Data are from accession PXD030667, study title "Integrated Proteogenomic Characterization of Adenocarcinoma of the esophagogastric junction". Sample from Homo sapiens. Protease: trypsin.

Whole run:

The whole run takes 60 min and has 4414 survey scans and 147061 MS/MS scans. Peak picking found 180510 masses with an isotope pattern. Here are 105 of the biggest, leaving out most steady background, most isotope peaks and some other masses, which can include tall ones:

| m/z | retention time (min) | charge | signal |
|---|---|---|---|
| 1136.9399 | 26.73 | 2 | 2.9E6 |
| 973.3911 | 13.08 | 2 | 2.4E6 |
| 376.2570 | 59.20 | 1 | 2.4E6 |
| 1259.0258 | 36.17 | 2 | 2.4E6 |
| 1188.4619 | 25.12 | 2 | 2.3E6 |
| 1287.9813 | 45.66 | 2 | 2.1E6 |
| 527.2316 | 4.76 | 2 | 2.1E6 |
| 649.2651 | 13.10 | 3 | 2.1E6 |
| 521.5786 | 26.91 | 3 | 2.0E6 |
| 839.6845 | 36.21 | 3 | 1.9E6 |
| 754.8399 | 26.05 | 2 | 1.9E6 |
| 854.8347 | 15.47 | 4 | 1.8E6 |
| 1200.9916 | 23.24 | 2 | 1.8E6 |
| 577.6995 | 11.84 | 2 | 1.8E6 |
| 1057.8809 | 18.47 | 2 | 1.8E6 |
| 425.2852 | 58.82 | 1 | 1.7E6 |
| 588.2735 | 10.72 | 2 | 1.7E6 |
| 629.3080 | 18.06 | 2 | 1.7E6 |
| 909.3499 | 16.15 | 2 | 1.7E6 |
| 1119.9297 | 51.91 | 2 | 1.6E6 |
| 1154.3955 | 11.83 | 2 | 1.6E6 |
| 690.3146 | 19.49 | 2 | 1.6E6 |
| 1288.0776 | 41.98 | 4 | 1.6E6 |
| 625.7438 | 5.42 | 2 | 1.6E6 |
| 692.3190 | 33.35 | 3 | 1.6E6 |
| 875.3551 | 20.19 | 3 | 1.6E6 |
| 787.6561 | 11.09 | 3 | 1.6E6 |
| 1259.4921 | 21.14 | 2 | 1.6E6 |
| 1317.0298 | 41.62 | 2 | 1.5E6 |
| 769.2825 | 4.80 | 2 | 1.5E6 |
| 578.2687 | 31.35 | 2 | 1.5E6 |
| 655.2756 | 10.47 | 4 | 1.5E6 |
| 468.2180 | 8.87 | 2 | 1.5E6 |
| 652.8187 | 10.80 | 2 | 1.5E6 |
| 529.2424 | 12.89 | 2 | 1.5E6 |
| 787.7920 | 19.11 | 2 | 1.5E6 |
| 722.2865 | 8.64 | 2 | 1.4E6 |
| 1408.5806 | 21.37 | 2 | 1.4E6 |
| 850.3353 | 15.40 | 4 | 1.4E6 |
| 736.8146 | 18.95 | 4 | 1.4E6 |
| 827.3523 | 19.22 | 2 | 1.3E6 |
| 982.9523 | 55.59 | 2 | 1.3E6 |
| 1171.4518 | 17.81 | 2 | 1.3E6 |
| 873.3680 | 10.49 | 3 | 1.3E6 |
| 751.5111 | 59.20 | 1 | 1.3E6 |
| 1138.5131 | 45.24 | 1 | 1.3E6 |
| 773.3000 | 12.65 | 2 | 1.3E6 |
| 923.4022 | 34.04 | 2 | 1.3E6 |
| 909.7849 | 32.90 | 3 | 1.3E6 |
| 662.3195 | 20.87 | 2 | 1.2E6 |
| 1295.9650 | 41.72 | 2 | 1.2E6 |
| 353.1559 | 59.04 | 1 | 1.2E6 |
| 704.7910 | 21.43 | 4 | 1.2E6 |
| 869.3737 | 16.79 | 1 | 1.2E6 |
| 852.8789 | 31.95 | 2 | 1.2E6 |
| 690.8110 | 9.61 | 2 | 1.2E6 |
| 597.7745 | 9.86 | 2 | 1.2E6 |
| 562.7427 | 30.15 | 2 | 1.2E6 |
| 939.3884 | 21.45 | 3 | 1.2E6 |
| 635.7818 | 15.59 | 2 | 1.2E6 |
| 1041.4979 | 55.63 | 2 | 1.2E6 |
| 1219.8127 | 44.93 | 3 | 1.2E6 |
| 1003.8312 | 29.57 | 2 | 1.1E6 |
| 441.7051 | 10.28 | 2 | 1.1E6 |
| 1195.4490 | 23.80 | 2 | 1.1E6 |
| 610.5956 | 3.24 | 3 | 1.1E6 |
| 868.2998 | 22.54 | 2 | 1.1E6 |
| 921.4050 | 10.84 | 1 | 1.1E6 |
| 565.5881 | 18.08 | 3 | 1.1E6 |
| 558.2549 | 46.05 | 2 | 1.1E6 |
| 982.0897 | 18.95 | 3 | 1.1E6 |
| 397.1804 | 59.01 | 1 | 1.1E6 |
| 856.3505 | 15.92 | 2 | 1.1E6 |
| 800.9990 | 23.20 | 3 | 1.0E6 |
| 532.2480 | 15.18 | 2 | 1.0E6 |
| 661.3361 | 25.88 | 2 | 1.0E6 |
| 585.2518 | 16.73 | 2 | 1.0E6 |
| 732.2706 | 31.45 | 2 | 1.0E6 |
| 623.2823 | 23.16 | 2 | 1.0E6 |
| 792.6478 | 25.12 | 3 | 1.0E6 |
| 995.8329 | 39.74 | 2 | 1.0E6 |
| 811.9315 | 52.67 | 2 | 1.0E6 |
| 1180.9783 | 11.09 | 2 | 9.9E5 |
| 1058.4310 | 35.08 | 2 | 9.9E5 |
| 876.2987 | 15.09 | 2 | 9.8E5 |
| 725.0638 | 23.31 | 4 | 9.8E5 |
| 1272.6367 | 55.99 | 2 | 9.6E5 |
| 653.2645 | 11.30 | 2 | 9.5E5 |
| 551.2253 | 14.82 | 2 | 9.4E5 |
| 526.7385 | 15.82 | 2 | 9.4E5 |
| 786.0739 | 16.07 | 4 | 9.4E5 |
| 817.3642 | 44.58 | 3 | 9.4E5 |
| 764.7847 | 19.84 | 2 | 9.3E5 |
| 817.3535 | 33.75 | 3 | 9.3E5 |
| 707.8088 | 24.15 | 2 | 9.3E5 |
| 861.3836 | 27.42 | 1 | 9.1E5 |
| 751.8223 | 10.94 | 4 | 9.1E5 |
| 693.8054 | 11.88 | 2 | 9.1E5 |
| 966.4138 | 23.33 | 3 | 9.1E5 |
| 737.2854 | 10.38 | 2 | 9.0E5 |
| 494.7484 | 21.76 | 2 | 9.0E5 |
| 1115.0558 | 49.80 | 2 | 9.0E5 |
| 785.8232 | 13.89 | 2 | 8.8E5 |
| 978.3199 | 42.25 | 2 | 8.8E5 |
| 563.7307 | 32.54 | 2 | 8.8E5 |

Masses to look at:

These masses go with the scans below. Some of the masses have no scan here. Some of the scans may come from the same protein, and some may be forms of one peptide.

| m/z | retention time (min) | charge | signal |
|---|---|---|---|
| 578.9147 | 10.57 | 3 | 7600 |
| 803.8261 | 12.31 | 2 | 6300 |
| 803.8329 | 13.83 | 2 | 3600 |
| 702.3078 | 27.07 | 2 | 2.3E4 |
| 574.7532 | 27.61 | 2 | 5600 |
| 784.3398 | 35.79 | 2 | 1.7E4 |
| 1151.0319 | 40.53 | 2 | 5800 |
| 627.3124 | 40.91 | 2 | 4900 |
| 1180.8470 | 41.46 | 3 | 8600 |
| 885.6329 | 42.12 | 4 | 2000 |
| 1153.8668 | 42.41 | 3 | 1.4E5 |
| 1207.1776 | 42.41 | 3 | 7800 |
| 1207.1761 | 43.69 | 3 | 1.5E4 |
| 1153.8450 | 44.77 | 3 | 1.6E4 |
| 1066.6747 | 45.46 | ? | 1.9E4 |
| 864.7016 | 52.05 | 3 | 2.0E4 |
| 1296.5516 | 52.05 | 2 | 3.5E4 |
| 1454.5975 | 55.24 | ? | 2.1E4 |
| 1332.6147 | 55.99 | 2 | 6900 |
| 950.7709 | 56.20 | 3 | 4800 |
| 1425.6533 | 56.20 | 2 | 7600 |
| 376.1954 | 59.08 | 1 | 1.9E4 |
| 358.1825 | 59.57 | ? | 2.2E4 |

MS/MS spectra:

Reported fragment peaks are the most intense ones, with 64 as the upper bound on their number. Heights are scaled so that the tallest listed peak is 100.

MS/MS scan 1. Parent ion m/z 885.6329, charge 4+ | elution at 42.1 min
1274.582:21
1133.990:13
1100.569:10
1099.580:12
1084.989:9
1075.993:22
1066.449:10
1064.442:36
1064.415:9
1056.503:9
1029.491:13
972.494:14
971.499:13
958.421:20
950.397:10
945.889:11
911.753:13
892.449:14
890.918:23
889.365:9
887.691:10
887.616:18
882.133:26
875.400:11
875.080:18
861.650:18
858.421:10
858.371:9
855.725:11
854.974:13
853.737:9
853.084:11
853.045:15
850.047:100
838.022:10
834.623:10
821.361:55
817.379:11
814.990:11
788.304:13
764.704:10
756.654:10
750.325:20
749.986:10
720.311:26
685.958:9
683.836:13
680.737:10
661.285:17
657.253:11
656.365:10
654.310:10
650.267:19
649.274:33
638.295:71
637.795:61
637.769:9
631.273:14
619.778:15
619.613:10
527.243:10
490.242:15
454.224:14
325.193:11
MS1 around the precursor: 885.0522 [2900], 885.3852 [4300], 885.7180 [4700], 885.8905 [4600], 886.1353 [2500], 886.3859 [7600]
Top hit: APVSSTESVIQSNT(ph)PT(ph)PPPSQPLNETAEEESR (0.35); alternatively APVSSTESVIQS(ph)NT(ph)PTPPPSQPLNETAEEESR (0.25); alternatively APVSSTESVIQS(ph)NTPT(ph)PPPSQPLNETAEEESR (0.20)
Too few site-determining ions to place the modification firmly.
Matched peaks for the first candidate: 631.273 y5-H2O | 637.795 y11^2+ | 638.295 y11^2+ iso1 | 649.274 y5 | 654.310 b7-H2O | 720.311 y6 | 821.361 y7 | 858.421 b9 | 890.918 y16^2+ | 950.397 y8 | 971.499 b10 | 1064.442 y9 | 1099.580 b11 | 1274.582 y11

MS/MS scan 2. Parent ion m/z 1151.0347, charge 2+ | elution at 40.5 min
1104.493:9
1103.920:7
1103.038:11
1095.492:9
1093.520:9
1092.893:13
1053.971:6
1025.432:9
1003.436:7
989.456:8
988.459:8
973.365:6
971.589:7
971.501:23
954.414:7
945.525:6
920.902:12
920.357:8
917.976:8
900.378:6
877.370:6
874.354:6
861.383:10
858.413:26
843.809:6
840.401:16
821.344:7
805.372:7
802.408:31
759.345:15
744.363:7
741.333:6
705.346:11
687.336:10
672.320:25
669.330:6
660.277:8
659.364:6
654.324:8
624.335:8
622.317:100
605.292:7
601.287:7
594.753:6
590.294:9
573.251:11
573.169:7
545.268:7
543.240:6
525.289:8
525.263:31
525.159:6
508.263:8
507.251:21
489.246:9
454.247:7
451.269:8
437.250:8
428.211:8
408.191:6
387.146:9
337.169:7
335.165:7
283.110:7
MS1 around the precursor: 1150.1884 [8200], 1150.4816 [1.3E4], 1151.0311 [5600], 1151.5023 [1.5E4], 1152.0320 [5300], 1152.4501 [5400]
Top hit: APVSSTESVIQSNTPT(ph)PPPSQP (0.85)
Matched peaks: 428.211 y4 | 507.251 y5-H2O | 525.263 y5 | 605.292 y6-NH3 | 622.317 y6 | 672.320 b7 | 705.346 y7-H3PO4 | 741.333 b8-H2O | 759.345 b8 | 802.408 y8-H3PO4 | 840.401 b9-H2O | 858.413 b9 | 900.378 y8 | 971.501 b10

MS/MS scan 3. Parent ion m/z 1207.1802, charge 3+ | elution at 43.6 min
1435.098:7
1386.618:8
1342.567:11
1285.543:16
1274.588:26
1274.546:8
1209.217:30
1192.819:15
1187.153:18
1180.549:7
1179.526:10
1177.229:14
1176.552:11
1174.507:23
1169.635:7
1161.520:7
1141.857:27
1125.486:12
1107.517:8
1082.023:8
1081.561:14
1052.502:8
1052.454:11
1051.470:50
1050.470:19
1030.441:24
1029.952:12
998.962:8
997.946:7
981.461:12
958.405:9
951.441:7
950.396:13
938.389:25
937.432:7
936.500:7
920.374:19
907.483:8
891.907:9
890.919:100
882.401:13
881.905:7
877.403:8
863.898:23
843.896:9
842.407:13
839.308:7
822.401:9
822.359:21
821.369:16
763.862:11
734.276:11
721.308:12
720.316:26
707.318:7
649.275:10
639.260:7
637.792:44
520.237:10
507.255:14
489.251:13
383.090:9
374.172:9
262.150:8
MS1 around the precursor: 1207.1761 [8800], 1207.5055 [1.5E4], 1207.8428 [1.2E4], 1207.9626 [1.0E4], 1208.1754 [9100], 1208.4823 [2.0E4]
Top hit: APVS(ph)STESVIQSNT(ph)PT(ph)PPPSQPLNETAEEESR (0.35); alternatively APVSS(ph)TESVIQSNT(ph)PT(ph)PPPSQPLNETAEEESR (0.30); alternatively APVSST(ph)ESVIQSNT(ph)PT(ph)PPPSQPLNETAEEESR (0.05)
Too few site-determining ions to place the modification firmly.
Matched peaks for the first candidate: 262.150 y2 | 374.172 y3-NH3 | 507.255 internal-PPPSQ | 520.237 y4 | 637.792 y11^2+ | 649.275 y5 | 720.316 y6 | 734.276 b7-H2O | 821.369 y7 | 839.308 b8 | 842.407 y15^2+ | 881.905 y16-H2O^2+ | 882.401 y16-NH3^2+ | 890.919 y16^2+ | 920.374 b9-H2O | 938.389 b9 | 950.396 y8 | 1029.952 y18^2+ | 1051.470 b10 | 1081.561 b11-H3PO4 | 1161.520 b11-H2O | 1174.507 p-H3PO4^3+ | 1179.526 b11 | 1274.588 y11

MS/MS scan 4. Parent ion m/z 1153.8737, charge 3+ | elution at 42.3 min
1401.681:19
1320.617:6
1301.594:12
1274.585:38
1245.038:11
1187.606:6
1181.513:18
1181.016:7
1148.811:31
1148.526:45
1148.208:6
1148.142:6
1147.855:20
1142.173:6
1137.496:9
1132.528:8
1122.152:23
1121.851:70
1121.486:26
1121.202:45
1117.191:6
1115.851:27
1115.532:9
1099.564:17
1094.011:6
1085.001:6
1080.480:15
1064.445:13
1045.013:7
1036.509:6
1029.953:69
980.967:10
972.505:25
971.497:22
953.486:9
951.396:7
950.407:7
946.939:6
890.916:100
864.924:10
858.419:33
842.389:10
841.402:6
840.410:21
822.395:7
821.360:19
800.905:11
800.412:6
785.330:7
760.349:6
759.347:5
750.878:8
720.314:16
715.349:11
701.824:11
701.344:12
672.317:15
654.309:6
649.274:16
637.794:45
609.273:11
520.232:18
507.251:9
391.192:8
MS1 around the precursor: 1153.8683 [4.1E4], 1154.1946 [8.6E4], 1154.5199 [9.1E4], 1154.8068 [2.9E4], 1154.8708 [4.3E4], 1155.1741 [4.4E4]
Compared with scan 2, this peptide measures about 1158.54 Da heavier. Recurring here: scan 2's b7, b8, b9 and b10.
Top hit: APVSSTESVIQSNTPT(ph)PPPSQPLNETAEEESR (0.99)
Matched peaks: 391.192 y3 | 507.251 internal-PPPSQ | 520.232 y4 | 637.794 y11^2+ | 649.274 y5 | 654.309 b7-H2O | 672.317 b7 | 701.824 y12^2+ | 720.314 y6 | 759.347 b8 | 821.360 y7 | 840.410 b9-H2O | 842.389 y15^2+ | 858.419 b9 | 890.916 y16^2+ | 950.407 y8 | 953.486 b10-H2O | 971.497 b10 | 972.505 b10 iso1 | 980.967 y18-H3PO4^2+ | 1029.953 y18^2+ | 1064.445 y9 | 1080.480 y19^2+ | 1099.564 b11 | 1121.202 p-H3PO4^3+ | 1137.496 y20^2+ | 1147.855 p-H2O^3+ | 1181.016 y21^2+ | 1181.513 y21^2+ iso1 | 1245.038 y22^2+ | 1274.585 y11 | 1301.594 y23^2+ | 1401.681 b14

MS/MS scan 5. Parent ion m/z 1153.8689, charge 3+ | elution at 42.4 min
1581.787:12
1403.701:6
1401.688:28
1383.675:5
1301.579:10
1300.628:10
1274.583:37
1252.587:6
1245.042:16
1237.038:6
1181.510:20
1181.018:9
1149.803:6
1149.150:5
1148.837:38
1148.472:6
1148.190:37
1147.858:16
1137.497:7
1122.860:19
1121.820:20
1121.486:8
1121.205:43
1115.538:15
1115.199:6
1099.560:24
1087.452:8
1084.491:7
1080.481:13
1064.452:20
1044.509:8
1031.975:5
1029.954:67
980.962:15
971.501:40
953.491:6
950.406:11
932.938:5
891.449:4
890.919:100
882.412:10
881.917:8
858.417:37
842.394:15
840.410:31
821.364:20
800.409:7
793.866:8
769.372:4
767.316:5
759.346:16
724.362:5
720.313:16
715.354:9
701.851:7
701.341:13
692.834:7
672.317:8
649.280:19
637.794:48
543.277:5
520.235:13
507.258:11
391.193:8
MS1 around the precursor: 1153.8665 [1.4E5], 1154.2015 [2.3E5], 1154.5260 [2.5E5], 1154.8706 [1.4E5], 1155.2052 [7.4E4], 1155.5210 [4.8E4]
The same precursor as scan 4 and at about the same time. The peaks in common include that scan's y15^2+, y16^2+, y18^2+, y19^2+, y20^2+, y21^2+, y22^2+ and y23^2+.
Top hit: APVSSTESVIQSNTPT(ph)PPPSQPLNETAEEESR (0.99)
Matched peaks: 391.193 y3 | 507.258 internal-PPPSQ | 520.235 y4 | 543.277 b6 | 637.794 y11^2+ | 649.280 y5 | 672.317 b7 | 720.313 y6 | 759.346 b8 | 793.866 y14^2+ | 821.364 y7 | 840.410 b9-H2O | 842.394 y15^2+ | 858.417 b9 | 881.917 y16-H2O^2+ | 882.412 y16-NH3^2+ | 890.919 y16^2+ | 950.406 y8 | 953.491 b10-H2O | 971.501 b10 | 980.962 y18-H3PO4^2+ | 1029.954 y18^2+ | 1064.452 y9 | 1080.481 y19^2+ | 1099.560 b11 | 1121.205 p-H3PO4^3+ | 1137.497 y20^2+ | 1147.858 p-H2O^3+ | 1148.190 p-NH3^3+ | 1181.018 y21^2+ | 1181.510 y21^2+ iso1 | 1245.042 y22^2+ | 1252.587 y23-H3PO4^2+ | 1274.583 y11 | 1300.628 b13 | 1301.579 y23^2+ | 1383.675 b14-H2O | 1401.688 b14 | 1581.787 b16-H3PO4

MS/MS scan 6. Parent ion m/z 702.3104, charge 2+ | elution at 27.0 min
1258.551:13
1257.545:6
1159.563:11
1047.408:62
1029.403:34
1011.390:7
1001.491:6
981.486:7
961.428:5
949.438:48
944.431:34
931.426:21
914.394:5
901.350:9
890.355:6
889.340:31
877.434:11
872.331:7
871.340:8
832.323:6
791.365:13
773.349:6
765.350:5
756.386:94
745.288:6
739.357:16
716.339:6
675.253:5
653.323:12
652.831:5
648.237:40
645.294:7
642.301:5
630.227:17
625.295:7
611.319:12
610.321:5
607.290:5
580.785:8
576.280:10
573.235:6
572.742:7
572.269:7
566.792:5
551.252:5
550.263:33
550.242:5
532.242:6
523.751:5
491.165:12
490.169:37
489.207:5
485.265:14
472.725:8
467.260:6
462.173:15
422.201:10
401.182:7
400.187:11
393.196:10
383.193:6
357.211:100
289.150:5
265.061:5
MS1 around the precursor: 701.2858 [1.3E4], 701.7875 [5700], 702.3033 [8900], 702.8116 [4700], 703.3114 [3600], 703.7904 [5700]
Top hit: ASPS(ph)PQPSSQPLQ (0.65); alternatively AS(ph)PSPQPSSQPLQ (0.30)
Too few site-determining ions to place the modification firmly.
Matched peaks for the first candidate: 357.211 y3 | 422.201 b5-H3PO4 | 467.260 y4-H2O | 485.265 y4 | 490.169 internal-PS(ph)PQ | 550.263 b6-H3PO4 | 610.321 internal-PSSQPL | 625.295 internal-PQPSSQ | 630.227 b6-H2O | 642.301 y6-NH3 | 648.237 b6 | 653.323 p-H3PO4^2+ | 739.357 y7-NH3 | 745.288 b7 | 756.386 y7 | 832.323 b8 | 949.438 b10-H3PO4 | 981.486 y9 | 1029.403 b10-H2O | 1047.408 b10 | 1159.563 b12-H3PO4 | 1257.545 b12

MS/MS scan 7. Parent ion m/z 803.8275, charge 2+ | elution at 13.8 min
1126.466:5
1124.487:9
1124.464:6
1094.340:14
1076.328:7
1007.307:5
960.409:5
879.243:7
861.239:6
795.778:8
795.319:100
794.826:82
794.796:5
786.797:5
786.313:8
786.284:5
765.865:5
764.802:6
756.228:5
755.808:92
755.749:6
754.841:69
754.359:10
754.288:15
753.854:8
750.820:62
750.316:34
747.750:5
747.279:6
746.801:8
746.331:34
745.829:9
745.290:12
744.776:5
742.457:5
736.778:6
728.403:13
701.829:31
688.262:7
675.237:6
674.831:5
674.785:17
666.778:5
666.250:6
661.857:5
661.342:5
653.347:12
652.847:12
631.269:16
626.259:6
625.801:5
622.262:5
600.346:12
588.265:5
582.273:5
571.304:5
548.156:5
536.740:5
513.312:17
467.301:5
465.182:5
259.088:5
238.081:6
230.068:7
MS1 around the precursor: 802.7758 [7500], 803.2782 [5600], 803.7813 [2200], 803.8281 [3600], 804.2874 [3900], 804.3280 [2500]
Top hit: EESHS(ph)NDQSPQIR (0.99)
Matched peaks: 259.088 b2 | 513.312 y4 | 582.273 y10-H3PO4^2+ | 600.346 y5 | 622.262 y10-H2O^2+ | 625.801 y11-H3PO4^2+ | 631.269 y10^2+ | 666.250 b6-H3PO4 | 674.785 y11^2+ | 728.403 y6 | 754.841 p-H3PO4^2+ | 794.826 p-H2O^2+ | 795.319 p-NH3^2+ | 861.239 b7-H2O | 879.243 b7 | 1007.307 b8 | 1076.328 b9-H2O | 1094.340 b9 | 1124.464 y9

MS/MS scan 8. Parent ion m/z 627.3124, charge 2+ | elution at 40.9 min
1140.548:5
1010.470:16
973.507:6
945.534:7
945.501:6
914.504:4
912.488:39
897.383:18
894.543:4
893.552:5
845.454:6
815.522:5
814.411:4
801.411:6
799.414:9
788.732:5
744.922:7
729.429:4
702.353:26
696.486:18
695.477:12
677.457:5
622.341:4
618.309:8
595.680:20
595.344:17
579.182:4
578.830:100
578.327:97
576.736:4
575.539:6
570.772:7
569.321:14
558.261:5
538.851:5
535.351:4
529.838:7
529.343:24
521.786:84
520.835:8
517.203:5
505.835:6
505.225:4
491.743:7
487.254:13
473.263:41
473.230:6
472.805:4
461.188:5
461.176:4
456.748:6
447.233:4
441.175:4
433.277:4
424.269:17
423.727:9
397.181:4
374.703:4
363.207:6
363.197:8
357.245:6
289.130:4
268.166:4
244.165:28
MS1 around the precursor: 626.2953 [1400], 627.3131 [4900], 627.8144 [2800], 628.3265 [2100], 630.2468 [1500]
Top hit: IPS(ph)T(ph)PKLIPK (0.99)
Matched peaks: 244.165 y2 | 357.245 y3 | 456.748 b8-H3PO4^2+ | 461.176 b4-H3PO4 | 473.263 y8-H3PO4^2+ | 521.786 y9-H3PO4^2+ | 570.772 y9^2+ | 578.327 p-H3PO4^2+ | 578.830 p-H3PO4^2+ iso1 | 618.309 p-H2O^2+ | 695.477 y6 | 799.414 b7-H3PO4 | 897.383 b7 | 912.488 b8-H3PO4 | 945.501 y8-H3PO4 | 1010.470 b8 | 1140.548 y9

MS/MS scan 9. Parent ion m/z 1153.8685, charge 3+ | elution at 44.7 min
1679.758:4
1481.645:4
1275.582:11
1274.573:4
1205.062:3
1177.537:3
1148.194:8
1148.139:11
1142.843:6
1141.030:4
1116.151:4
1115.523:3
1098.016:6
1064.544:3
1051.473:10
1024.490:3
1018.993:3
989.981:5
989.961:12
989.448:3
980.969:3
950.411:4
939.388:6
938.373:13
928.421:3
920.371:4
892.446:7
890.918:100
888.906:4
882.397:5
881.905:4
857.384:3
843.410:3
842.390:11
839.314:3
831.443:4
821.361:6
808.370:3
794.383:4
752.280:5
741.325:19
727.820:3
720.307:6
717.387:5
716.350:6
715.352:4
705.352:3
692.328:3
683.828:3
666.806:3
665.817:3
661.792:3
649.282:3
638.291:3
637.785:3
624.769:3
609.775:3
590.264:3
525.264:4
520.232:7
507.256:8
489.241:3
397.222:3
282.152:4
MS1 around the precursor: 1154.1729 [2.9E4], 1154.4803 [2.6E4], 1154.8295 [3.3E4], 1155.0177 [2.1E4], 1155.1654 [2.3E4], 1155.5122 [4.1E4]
Top hit: APVS(ph)STESVIQSNTPTPPPSQPLNETAEEESR (0.45); alternatively APVSS(ph)TESVIQSNTPTPPPSQPLNETAEEESR (0.45); alternatively APVSST(ph)ESVIQSNTPTPPPSQPLNETAEEESR (0.10)
Too few site-determining ions to place the modification firmly.
Matched peaks for the first candidate: 507.256 internal-PPPSQ | 520.232 y4 | 525.264 b6-H3PO4 | 637.785 y11^2+ | 638.291 y11^2+ iso1 | 649.282 y5 | 720.307 y6 | 752.280 b7 | 821.361 y7 | 839.314 b8 | 842.390 y15^2+ | 881.905 y16-H2O^2+ | 882.397 y16-NH3^2+ | 890.918 y16^2+ | 920.371 b9-H2O | 938.373 b9 | 950.411 y8 | 980.969 y18-H2O^2+ | 989.981 y18^2+ | 1051.473 b10 | 1141.030 y21^2+ | 1148.194 p-NH3^3+ | 1177.537 y10 | 1205.062 y22^2+ | 1274.573 y11 | 1481.645 b14 | 1679.758 b16

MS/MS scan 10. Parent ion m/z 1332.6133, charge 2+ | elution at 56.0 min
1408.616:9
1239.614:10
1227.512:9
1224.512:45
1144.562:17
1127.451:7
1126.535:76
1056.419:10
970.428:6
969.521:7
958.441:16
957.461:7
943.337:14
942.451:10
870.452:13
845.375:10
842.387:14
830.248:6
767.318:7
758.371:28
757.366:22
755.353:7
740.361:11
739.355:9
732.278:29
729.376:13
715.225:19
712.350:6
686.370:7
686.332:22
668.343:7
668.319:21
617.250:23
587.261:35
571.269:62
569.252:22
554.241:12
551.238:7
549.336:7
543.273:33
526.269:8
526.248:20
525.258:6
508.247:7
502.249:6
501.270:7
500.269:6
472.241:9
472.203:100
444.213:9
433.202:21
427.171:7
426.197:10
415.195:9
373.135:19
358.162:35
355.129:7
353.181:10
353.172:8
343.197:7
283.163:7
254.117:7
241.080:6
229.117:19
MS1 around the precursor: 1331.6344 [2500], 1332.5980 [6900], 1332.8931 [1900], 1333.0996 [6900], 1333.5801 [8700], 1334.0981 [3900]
Top hit: VEENVPSSVTDVALPALLDS(ph)DEER (0.99)
Matched peaks: 229.117 b2 | 358.162 b3 | 373.135 internal-EEN | 415.195 y3-H2O | 433.202 y3 | 472.203 b4 | 472.241 internal-PSSVT | 543.273 a5 | 554.241 b5-NH3 | 571.269 b5 | 587.261 internal-PSSVTD | 617.250 y5-H3PO4 | 668.319 b6 | 715.225 y5 | 732.278 y6-H3PO4 | 755.353 b7 | 830.248 y6 | 842.387 b8 | 943.337 y7 | 958.441 y8-H3PO4 | 1056.419 y8 | 1126.535 y10-H3PO4 | 1127.451 y9 | 1224.512 y10 | 1239.614 y11-H3PO4 | 1408.616 y12

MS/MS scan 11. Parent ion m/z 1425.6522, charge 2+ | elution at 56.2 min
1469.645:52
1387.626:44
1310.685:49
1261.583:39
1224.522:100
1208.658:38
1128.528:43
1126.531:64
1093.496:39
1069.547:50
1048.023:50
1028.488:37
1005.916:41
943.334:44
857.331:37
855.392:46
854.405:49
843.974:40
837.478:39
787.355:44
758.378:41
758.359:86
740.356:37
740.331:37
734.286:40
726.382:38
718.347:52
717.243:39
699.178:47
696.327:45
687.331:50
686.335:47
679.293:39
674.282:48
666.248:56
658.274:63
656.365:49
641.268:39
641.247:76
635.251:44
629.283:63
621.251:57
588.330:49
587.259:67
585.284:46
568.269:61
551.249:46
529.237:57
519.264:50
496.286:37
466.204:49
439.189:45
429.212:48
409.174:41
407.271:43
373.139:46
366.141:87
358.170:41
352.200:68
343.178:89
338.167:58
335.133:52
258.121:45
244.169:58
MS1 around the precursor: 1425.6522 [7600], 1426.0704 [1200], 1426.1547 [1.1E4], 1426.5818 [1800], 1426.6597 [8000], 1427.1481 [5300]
Against scan 10, the neutral mass is about 186.08 Da heavier. Recurring here: scan 10's y7 and y10. Moved by the same mass: that scan's b4 to 658.274 (b5 here), b6 to 854.405 (b7 here), b8 to 1028.488 (b9 here).
Top hit: WVEENVPSSVTDVALPALLDS(ph)DEER (0.90)
Matched peaks: 641.247 b5-NH3 | 658.274 b5 | 740.331 b6-NH3 | 854.405 b7 | 943.334 y7 | 1028.488 b9 | 1048.023 y20-H3PO4^2+ | 1126.531 y10-H3PO4 | 1224.522 y10 | 1310.685 y12-H3PO4

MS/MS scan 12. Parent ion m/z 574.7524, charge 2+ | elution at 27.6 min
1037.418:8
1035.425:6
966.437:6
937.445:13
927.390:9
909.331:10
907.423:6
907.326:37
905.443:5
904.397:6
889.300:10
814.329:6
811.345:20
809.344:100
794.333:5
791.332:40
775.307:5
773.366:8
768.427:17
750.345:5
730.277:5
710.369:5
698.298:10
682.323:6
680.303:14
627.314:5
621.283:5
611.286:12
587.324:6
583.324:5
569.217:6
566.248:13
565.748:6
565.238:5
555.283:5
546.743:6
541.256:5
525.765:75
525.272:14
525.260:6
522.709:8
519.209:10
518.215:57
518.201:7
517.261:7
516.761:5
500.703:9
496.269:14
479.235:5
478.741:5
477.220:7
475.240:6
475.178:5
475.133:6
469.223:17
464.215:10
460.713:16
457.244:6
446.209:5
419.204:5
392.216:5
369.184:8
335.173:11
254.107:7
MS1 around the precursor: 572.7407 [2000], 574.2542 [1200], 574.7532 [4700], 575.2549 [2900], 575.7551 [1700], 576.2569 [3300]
Top hit: LKES(ph)FEGMK (0.99)
Matched peaks: 335.173 y3 | 446.209 y4-H2O | 464.215 y4 | 469.223 y8-H3PO4^2+ | 518.215 y8^2+ | 525.765 p-H3PO4^2+ | 565.748 p-H2O^2+ | 566.248 p-NH3^2+ | 587.324 b5-H3PO4 | 611.286 y5 | 680.303 y6-H3PO4 | 809.344 y7-H3PO4 | 814.329 b6 | 889.300 y7-H2O | 907.326 y7 | 937.445 y8-H3PO4 | 1035.425 y8

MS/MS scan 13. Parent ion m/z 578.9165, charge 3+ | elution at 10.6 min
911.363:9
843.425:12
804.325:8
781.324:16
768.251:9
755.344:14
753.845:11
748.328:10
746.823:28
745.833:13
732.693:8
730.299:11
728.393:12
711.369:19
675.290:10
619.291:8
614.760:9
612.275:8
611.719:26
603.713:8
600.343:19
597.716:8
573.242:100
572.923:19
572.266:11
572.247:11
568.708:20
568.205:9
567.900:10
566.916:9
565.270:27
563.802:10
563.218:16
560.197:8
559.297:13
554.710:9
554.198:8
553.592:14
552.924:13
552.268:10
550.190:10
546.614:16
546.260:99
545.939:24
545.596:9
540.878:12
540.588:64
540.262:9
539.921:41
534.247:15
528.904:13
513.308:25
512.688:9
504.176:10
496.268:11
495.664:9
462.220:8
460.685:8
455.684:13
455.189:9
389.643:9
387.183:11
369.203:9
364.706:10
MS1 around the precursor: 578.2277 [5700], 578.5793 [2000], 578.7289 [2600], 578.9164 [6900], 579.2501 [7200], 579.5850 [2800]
Against scan 7, the neutral mass is about 128.09 Da heavier. The peaks in common include scan 7's y4, y5 and y6. Moved by the same mass: scan 7's b2 to 387.183 (b3 here).
Top hit: KEES(ph)HSNDQSPQIR (0.65); alternatively KEESHS(ph)NDQSPQIR (0.35)
Too few site-determining ions to place the modification firmly.
Matched peaks for the first candidate: 364.706 y6^2+ | 387.183 b3 | 389.643 b6^2+ | 455.189 b8-H3PO4^2+ | 495.664 b8-NH3^2+ | 504.176 b8^2+ | 513.308 y4 | 546.260 p-H3PO4^3+ | 568.205 b9^2+ | 572.923 p-H2O^3+ | 573.242 p-NH3^3+ | 600.343 y5 | 611.719 b10^2+ | 675.290 b12-H3PO4^2+ | 711.369 y6-NH3 | 728.393 y6 | 730.299 y12-H2O^2+ | 843.425 y7

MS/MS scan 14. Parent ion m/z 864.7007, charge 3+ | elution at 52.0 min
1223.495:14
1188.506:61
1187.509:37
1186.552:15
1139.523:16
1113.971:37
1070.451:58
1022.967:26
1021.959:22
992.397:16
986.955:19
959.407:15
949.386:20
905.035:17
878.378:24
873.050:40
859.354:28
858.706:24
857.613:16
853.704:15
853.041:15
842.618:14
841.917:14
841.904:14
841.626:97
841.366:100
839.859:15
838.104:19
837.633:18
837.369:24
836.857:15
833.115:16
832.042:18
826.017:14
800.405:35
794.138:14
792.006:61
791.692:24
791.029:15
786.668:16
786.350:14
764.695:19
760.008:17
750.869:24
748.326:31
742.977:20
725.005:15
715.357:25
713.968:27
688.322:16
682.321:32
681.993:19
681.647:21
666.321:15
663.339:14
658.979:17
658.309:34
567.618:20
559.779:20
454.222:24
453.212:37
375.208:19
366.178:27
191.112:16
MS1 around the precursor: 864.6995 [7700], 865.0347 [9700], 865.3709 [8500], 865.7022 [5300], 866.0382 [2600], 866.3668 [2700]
Top hit: FAFSPLS(ph)EEEEEDEQKEPMLK (0.90)
Matched peaks: 366.178 b3 | 453.212 b4 | 663.339 b6 | 688.322 y11^2+ | 742.977 y18^3+ | 792.006 y19^3+ | 832.042 p-H3PO4^3+ | 858.706 p-H2O^3+ | 959.407 b8 | 1070.451 y17^2+ | 1113.971 y18^2+ | 1187.509 y19^2+ | 1223.495 b20^2+

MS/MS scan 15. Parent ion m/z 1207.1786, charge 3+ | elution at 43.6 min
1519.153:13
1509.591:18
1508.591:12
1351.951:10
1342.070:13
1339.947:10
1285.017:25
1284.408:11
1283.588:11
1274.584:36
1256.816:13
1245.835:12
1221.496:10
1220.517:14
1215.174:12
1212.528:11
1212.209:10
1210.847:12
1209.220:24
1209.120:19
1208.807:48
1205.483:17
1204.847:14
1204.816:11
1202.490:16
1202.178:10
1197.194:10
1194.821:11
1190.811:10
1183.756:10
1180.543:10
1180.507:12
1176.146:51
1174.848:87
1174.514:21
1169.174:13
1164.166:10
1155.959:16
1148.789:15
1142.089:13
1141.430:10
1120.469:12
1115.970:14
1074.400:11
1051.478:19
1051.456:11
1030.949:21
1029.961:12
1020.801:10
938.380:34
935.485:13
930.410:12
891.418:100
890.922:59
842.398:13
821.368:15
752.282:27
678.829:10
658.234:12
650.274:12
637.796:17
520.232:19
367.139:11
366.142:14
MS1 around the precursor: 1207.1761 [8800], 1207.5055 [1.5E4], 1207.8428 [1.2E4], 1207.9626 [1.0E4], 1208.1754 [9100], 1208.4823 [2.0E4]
Top hit: APVSS(ph)TESVIQSNT(ph)PT(ph)PPPSQPLNETAEEESR (0.30); alternatively APVS(ph)STESVIQSNT(ph)PT(ph)PPPSQPLNETAEEESR (0.25); alternatively APVSST(ph)ESVIQSNT(ph)PT(ph)PPPSQPLNETAEEESR (0.10); alternatively APVSSTES(ph)VIQSNT(ph)PT(ph)PPPSQPLNETAEEESR (0.05)
Too few site-determining ions to place the modification firmly.
Matched peaks for the first candidate: 520.232 y4 | 637.796 y11^2+ | 752.282 b7 | 821.368 y7 | 842.398 y15^2+ | 890.922 y16^2+ | 891.418 y16^2+ iso1 | 938.380 b9 | 1029.961 y18^2+ | 1051.478 b10 | 1120.469 y19^2+ | 1174.514 p-H3PO4^3+ | 1274.584 y11 | 1285.017 y22^2+

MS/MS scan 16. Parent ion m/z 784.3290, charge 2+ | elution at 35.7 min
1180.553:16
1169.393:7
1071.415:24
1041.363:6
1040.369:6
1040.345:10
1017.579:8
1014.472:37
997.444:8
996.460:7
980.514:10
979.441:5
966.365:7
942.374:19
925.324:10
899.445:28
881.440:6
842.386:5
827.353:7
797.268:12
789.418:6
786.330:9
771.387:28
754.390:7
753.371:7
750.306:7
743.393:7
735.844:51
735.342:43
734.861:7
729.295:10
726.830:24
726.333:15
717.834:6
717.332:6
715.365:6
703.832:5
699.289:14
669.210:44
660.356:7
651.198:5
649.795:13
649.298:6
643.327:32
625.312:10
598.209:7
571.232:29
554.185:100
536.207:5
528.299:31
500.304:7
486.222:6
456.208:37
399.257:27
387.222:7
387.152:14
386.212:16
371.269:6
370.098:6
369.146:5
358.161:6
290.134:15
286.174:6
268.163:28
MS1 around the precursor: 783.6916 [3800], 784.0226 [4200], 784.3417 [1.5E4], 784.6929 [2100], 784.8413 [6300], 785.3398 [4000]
Top hit: ATLLEDQQDPS(ph)PSS (0.55); alternatively ATLLEDQQDPSPSS(ph) (0.40)
Too few site-determining ions to place the modification firmly.
Matched peaks for the first candidate: 268.163 b3-H2O | 286.174 b3 | 290.134 y3 | 358.161 internal-LED | 399.257 b4 | 456.208 y5-H3PO4 | 500.304 a5 | 528.299 b5 | 554.185 y5 | 571.232 y6-H3PO4 | 625.312 b6-H2O | 643.327 b6 | 651.198 y6-H2O | 669.210 y6 | 699.289 y7-H3PO4 | 735.342 p-H3PO4^2+ | 735.844 p-H3PO4^2+ iso1 | 743.393 a7 | 753.371 b7-H2O | 771.387 b7 | 797.268 y7 | 827.353 y8-H3PO4 | 881.440 b8-H2O | 899.445 b8 | 925.324 y8 | 942.374 y9-H3PO4 | 996.460 b9-H2O | 997.444 b9-NH3 | 1014.472 b9 | 1071.415 y10-H3PO4 | 1169.393 y10 | 1180.553 b11-H3PO4

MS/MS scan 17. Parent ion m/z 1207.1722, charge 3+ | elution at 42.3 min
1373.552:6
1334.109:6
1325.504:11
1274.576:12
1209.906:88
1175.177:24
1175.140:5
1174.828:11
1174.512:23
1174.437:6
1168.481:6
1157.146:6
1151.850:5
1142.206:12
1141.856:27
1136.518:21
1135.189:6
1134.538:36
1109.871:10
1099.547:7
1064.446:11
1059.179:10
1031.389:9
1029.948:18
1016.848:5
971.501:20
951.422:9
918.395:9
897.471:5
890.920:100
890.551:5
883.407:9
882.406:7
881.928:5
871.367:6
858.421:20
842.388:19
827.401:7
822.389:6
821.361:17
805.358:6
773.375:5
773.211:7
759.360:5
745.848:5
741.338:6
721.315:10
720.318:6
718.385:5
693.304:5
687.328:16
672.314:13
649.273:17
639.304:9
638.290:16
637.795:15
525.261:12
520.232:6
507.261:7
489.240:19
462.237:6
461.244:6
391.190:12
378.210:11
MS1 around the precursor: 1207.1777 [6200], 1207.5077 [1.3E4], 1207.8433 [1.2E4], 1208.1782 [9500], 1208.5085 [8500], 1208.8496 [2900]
Against scan 4, this peptide measures about 159.90 Da heavier. Recurring here: scan 4's y6, y7, y9, y11, y11^2+, y15^2+, y16^2+ and y18^2+.
Top hit: APVSSTESVIQS(ph)NT(ph)PT(ph)PPPSQPLNETAEEESR (0.85)
Matched peaks: 391.190 y3 | 520.232 y4 | 525.261 b6-H2O | 637.795 y11^2+ | 649.273 y5 | 672.314 b7 | 693.304 y12-NH3^2+ | 720.318 y6 | 741.338 b8-H2O | 759.360 b8 | 821.361 y7 | 842.388 y15^2+ | 858.421 b9 | 881.928 y16-H2O^2+ | 882.406 y16-NH3^2+ | 890.920 y16^2+ | 971.501 b10 | 1029.948 y18^2+ | 1064.446 y9 | 1099.547 b11 | 1168.481 y20-H2O^2+ | 1174.512 p-H3PO4^3+ | 1274.576 y11

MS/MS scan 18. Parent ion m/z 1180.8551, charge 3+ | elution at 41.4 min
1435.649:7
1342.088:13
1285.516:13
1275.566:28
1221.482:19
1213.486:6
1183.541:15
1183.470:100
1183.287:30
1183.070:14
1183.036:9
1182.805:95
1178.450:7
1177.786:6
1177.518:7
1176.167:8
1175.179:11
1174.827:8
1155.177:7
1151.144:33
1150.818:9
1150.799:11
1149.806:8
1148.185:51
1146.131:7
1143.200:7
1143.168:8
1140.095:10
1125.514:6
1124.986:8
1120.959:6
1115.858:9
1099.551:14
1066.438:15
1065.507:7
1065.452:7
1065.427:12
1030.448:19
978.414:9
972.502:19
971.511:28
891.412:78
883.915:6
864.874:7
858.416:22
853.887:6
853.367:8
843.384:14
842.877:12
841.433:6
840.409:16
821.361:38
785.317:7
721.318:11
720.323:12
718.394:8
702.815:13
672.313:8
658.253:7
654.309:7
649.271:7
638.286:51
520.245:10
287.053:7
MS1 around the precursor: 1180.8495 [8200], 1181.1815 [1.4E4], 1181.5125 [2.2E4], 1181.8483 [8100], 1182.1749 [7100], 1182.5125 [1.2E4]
Against scan 17, the neutral mass is about 78.95 Da lighter. Shared peaks include scan 17's b7, b9, b10, b11, y5, y6 and y7.
Top hit: APVSSTESVIQS(ph)NTPTPPPS(ph)QPLN(deam)ETAEEESR (0.85)
Matched peaks: 520.245 y4 | 638.286 y11^2+ | 649.271 y5 | 654.309 b7-H2O | 672.313 b7 | 720.323 y6 | 821.361 y7 | 840.409 b9-H2O | 858.416 b9 | 971.511 b10 | 1030.448 y18^2+ | 1065.427 y9 | 1066.438 y9 iso1 | 1099.551 b11 | 1148.185 p-H3PO4^3+ | 1174.827 p-H2O^3+ | 1175.179 p-NH3^3+ | 1221.482 y21^2+ | 1275.566 y11 | 1285.516 y22^2+ | 1342.088 y23^2+

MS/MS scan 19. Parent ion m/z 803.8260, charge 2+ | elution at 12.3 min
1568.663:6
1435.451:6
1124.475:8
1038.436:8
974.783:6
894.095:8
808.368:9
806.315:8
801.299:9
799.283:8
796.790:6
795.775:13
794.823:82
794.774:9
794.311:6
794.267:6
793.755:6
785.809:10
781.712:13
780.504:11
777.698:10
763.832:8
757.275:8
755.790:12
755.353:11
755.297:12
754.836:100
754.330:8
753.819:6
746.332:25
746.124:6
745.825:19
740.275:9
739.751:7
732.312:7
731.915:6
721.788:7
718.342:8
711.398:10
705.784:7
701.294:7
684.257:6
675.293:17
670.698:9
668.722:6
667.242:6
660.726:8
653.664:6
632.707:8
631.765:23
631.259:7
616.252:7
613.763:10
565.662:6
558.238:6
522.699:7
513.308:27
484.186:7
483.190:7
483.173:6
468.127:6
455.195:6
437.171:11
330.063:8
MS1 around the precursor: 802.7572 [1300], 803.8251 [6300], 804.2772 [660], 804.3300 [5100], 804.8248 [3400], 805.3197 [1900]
Same precursor as scan 7, but 2 min earlier. A modification may sit on another residue here, which would move the fragments between the two sites. The peaks in common include that scan's y4, y9 and y10^2+.
Top hit: EESHSNDQS(ph)PQIR (0.90)
Matched peaks: 483.190 b4 | 513.308 y4 | 631.259 y10^2+ | 667.242 b6-NH3 | 684.257 b6 | 754.836 p-H3PO4^2+ | 794.823 p-H2O^2+ | 799.283 b7 | 808.368 y6 | 1124.475 y9

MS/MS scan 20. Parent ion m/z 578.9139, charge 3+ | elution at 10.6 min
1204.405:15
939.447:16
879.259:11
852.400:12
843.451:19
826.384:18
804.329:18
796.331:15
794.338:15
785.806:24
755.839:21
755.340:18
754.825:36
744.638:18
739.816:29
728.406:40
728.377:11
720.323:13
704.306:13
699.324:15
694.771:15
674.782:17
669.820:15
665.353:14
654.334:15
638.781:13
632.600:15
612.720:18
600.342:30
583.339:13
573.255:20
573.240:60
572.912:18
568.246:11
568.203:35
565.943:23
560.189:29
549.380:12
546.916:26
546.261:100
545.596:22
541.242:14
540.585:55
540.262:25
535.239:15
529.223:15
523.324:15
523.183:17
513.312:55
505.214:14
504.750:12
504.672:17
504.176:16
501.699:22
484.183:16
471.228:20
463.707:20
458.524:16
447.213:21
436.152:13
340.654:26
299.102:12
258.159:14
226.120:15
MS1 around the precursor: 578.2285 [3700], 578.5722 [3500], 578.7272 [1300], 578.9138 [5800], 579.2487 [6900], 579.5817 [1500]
Compared with scan 7, this peptide measures about 128.08 Da heavier. Shared peaks include that scan's y4, y5, y6 and y11^2+.
Top hit: KEESHS(ph)NDQSPQIR (0.55); alternatively KEES(ph)HSNDQSPQIR (0.45)
Too few site-determining ions to place the modification firmly.
Matched peaks for the first candidate: 340.654 b6-H3PO4^2+ | 504.176 b8^2+ | 513.312 y4 | 546.261 p-H3PO4^3+ | 568.203 b9^2+ | 572.912 p-H2O^3+ | 573.240 p-NH3^3+ | 600.342 y5 | 674.782 y11^2+ | 728.406 y6 | 794.338 b7-H3PO4

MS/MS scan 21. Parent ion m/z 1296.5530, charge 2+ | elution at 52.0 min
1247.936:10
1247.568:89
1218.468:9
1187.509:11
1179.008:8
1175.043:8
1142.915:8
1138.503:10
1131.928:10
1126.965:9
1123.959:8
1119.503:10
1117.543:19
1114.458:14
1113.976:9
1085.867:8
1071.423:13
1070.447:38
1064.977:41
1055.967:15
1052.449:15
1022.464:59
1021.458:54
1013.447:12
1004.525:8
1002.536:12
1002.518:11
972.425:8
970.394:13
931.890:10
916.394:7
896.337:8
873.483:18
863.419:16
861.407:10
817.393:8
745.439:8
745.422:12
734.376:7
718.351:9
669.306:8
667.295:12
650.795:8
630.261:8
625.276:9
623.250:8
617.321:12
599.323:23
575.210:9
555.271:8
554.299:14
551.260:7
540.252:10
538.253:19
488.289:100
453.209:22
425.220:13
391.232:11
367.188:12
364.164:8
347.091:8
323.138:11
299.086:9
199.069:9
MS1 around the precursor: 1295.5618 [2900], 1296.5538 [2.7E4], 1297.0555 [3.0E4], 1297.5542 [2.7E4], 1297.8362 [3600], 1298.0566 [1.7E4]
Same neutral mass as scan 14, in a different charge state and at about the same time. Shared peaks include that scan's b4, y17^2+, y18^2+ and y19^2+.
Top hit: FAFSPLS(ph)EEEEEDEQKEPMLK (0.99)
Matched peaks: 391.232 y3 | 453.209 b4 | 488.289 y4 | 599.323 y5-H2O | 617.321 y5 | 745.422 y6 | 861.407 b8-H3PO4 | 873.483 y7 | 916.394 y15-H3PO4^2+ | 1002.536 y8 | 1021.458 y17-H3PO4^2+ | 1052.449 b18-H3PO4^2+ | 1064.977 y18-H3PO4^2+ | 1070.447 y17^2+ | 1113.976 y18^2+ | 1117.543 y9 | 1119.503 b10-H3PO4 | 1138.503 y19-H3PO4^2+ | 1179.008 y19-NH3^2+ | 1187.509 y19^2+ | 1247.568 p-H3PO4^2+

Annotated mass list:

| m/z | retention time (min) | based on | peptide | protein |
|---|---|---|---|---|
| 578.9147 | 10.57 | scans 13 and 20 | KEES(ph)HSNDQSPQIR (site uncertain) | EML4 |
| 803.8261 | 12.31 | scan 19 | EESHSNDQS(ph)PQIR | EML4 |
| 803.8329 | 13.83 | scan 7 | EESHS(ph)NDQSPQIR | EML4 |
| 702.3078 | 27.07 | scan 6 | ASPS(ph)PQPSSQPLQ (site uncertain) | EML4 |
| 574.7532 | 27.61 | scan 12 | LKES(ph)FEGMK | TMEM87A |
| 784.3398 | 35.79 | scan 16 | ATLLEDQQDPS(ph)PSS (site uncertain) | EML4 |
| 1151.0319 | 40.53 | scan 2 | APVSSTESVIQSNTPT(ph)PPPSQP | EML4 |
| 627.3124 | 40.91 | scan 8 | IPS(ph)T(ph)PKLIPK | EML4 |
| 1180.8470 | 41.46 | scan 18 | APVSSTESVIQS(ph)NTPTPPPS(ph)QPLN(deam)ETAEEESR | EML4 |
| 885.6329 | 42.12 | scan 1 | APVSSTESVIQSNT(ph)PT(ph)PPPSQPLNETAEEESR (site uncertain) | EML4 |
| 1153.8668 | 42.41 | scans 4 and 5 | APVSSTESVIQSNTPT(ph)PPPSQPLNETAEEESR | EML4 |
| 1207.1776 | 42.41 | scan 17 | APVSSTESVIQS(ph)NT(ph)PT(ph)PPPSQPLNETAEEESR | EML4 |
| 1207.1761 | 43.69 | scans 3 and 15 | APVS(ph)STESVIQSNT(ph)PT(ph)PPPSQPLNETAEEESR (only a guess) | EML4, if the peptide is right |
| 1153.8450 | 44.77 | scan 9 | APVS(ph)STESVIQSNTPTPPPSQPLNETAEEESR (site uncertain) | EML4 |
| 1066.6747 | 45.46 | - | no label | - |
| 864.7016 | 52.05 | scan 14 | FAFSPLS(ph)EEEEEDEQKEPMLK | TMEM87A |
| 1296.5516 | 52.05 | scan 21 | FAFSPLS(ph)EEEEEDEQKEPMLK | TMEM87A |
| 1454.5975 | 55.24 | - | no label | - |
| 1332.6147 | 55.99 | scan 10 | VEENVPSSVTDVALPALLDS(ph)DEER | TMEM87A |
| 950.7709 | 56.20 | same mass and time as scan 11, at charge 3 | WVEENVPSSVTDVALPALLDS(ph)DEER | TMEM87A |
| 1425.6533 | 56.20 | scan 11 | WVEENVPSSVTDVALPALLDS(ph)DEER | TMEM87A |
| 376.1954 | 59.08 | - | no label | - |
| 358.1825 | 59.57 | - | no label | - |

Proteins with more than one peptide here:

- Scans 1, 2, 4, 5, 6, 7, 8, 9, 13, 16, 17, 18, 19 and 20: 7 peptides of Echinoderm microtubule-associated protein-like 4 (EML4, Q9HC35). These scans cover residues 129-155, 198-207, 884-915 and 968-981 of its 981 residues. Scans 3 and 15 may belong here too.
- Scans 10, 11, 12, 14 and 21: 4 peptides of Transmembrane protein 87A (TMEM87A, Q8NBN3). These scans cover residues 469-496 and 520-544 of its 555 residues.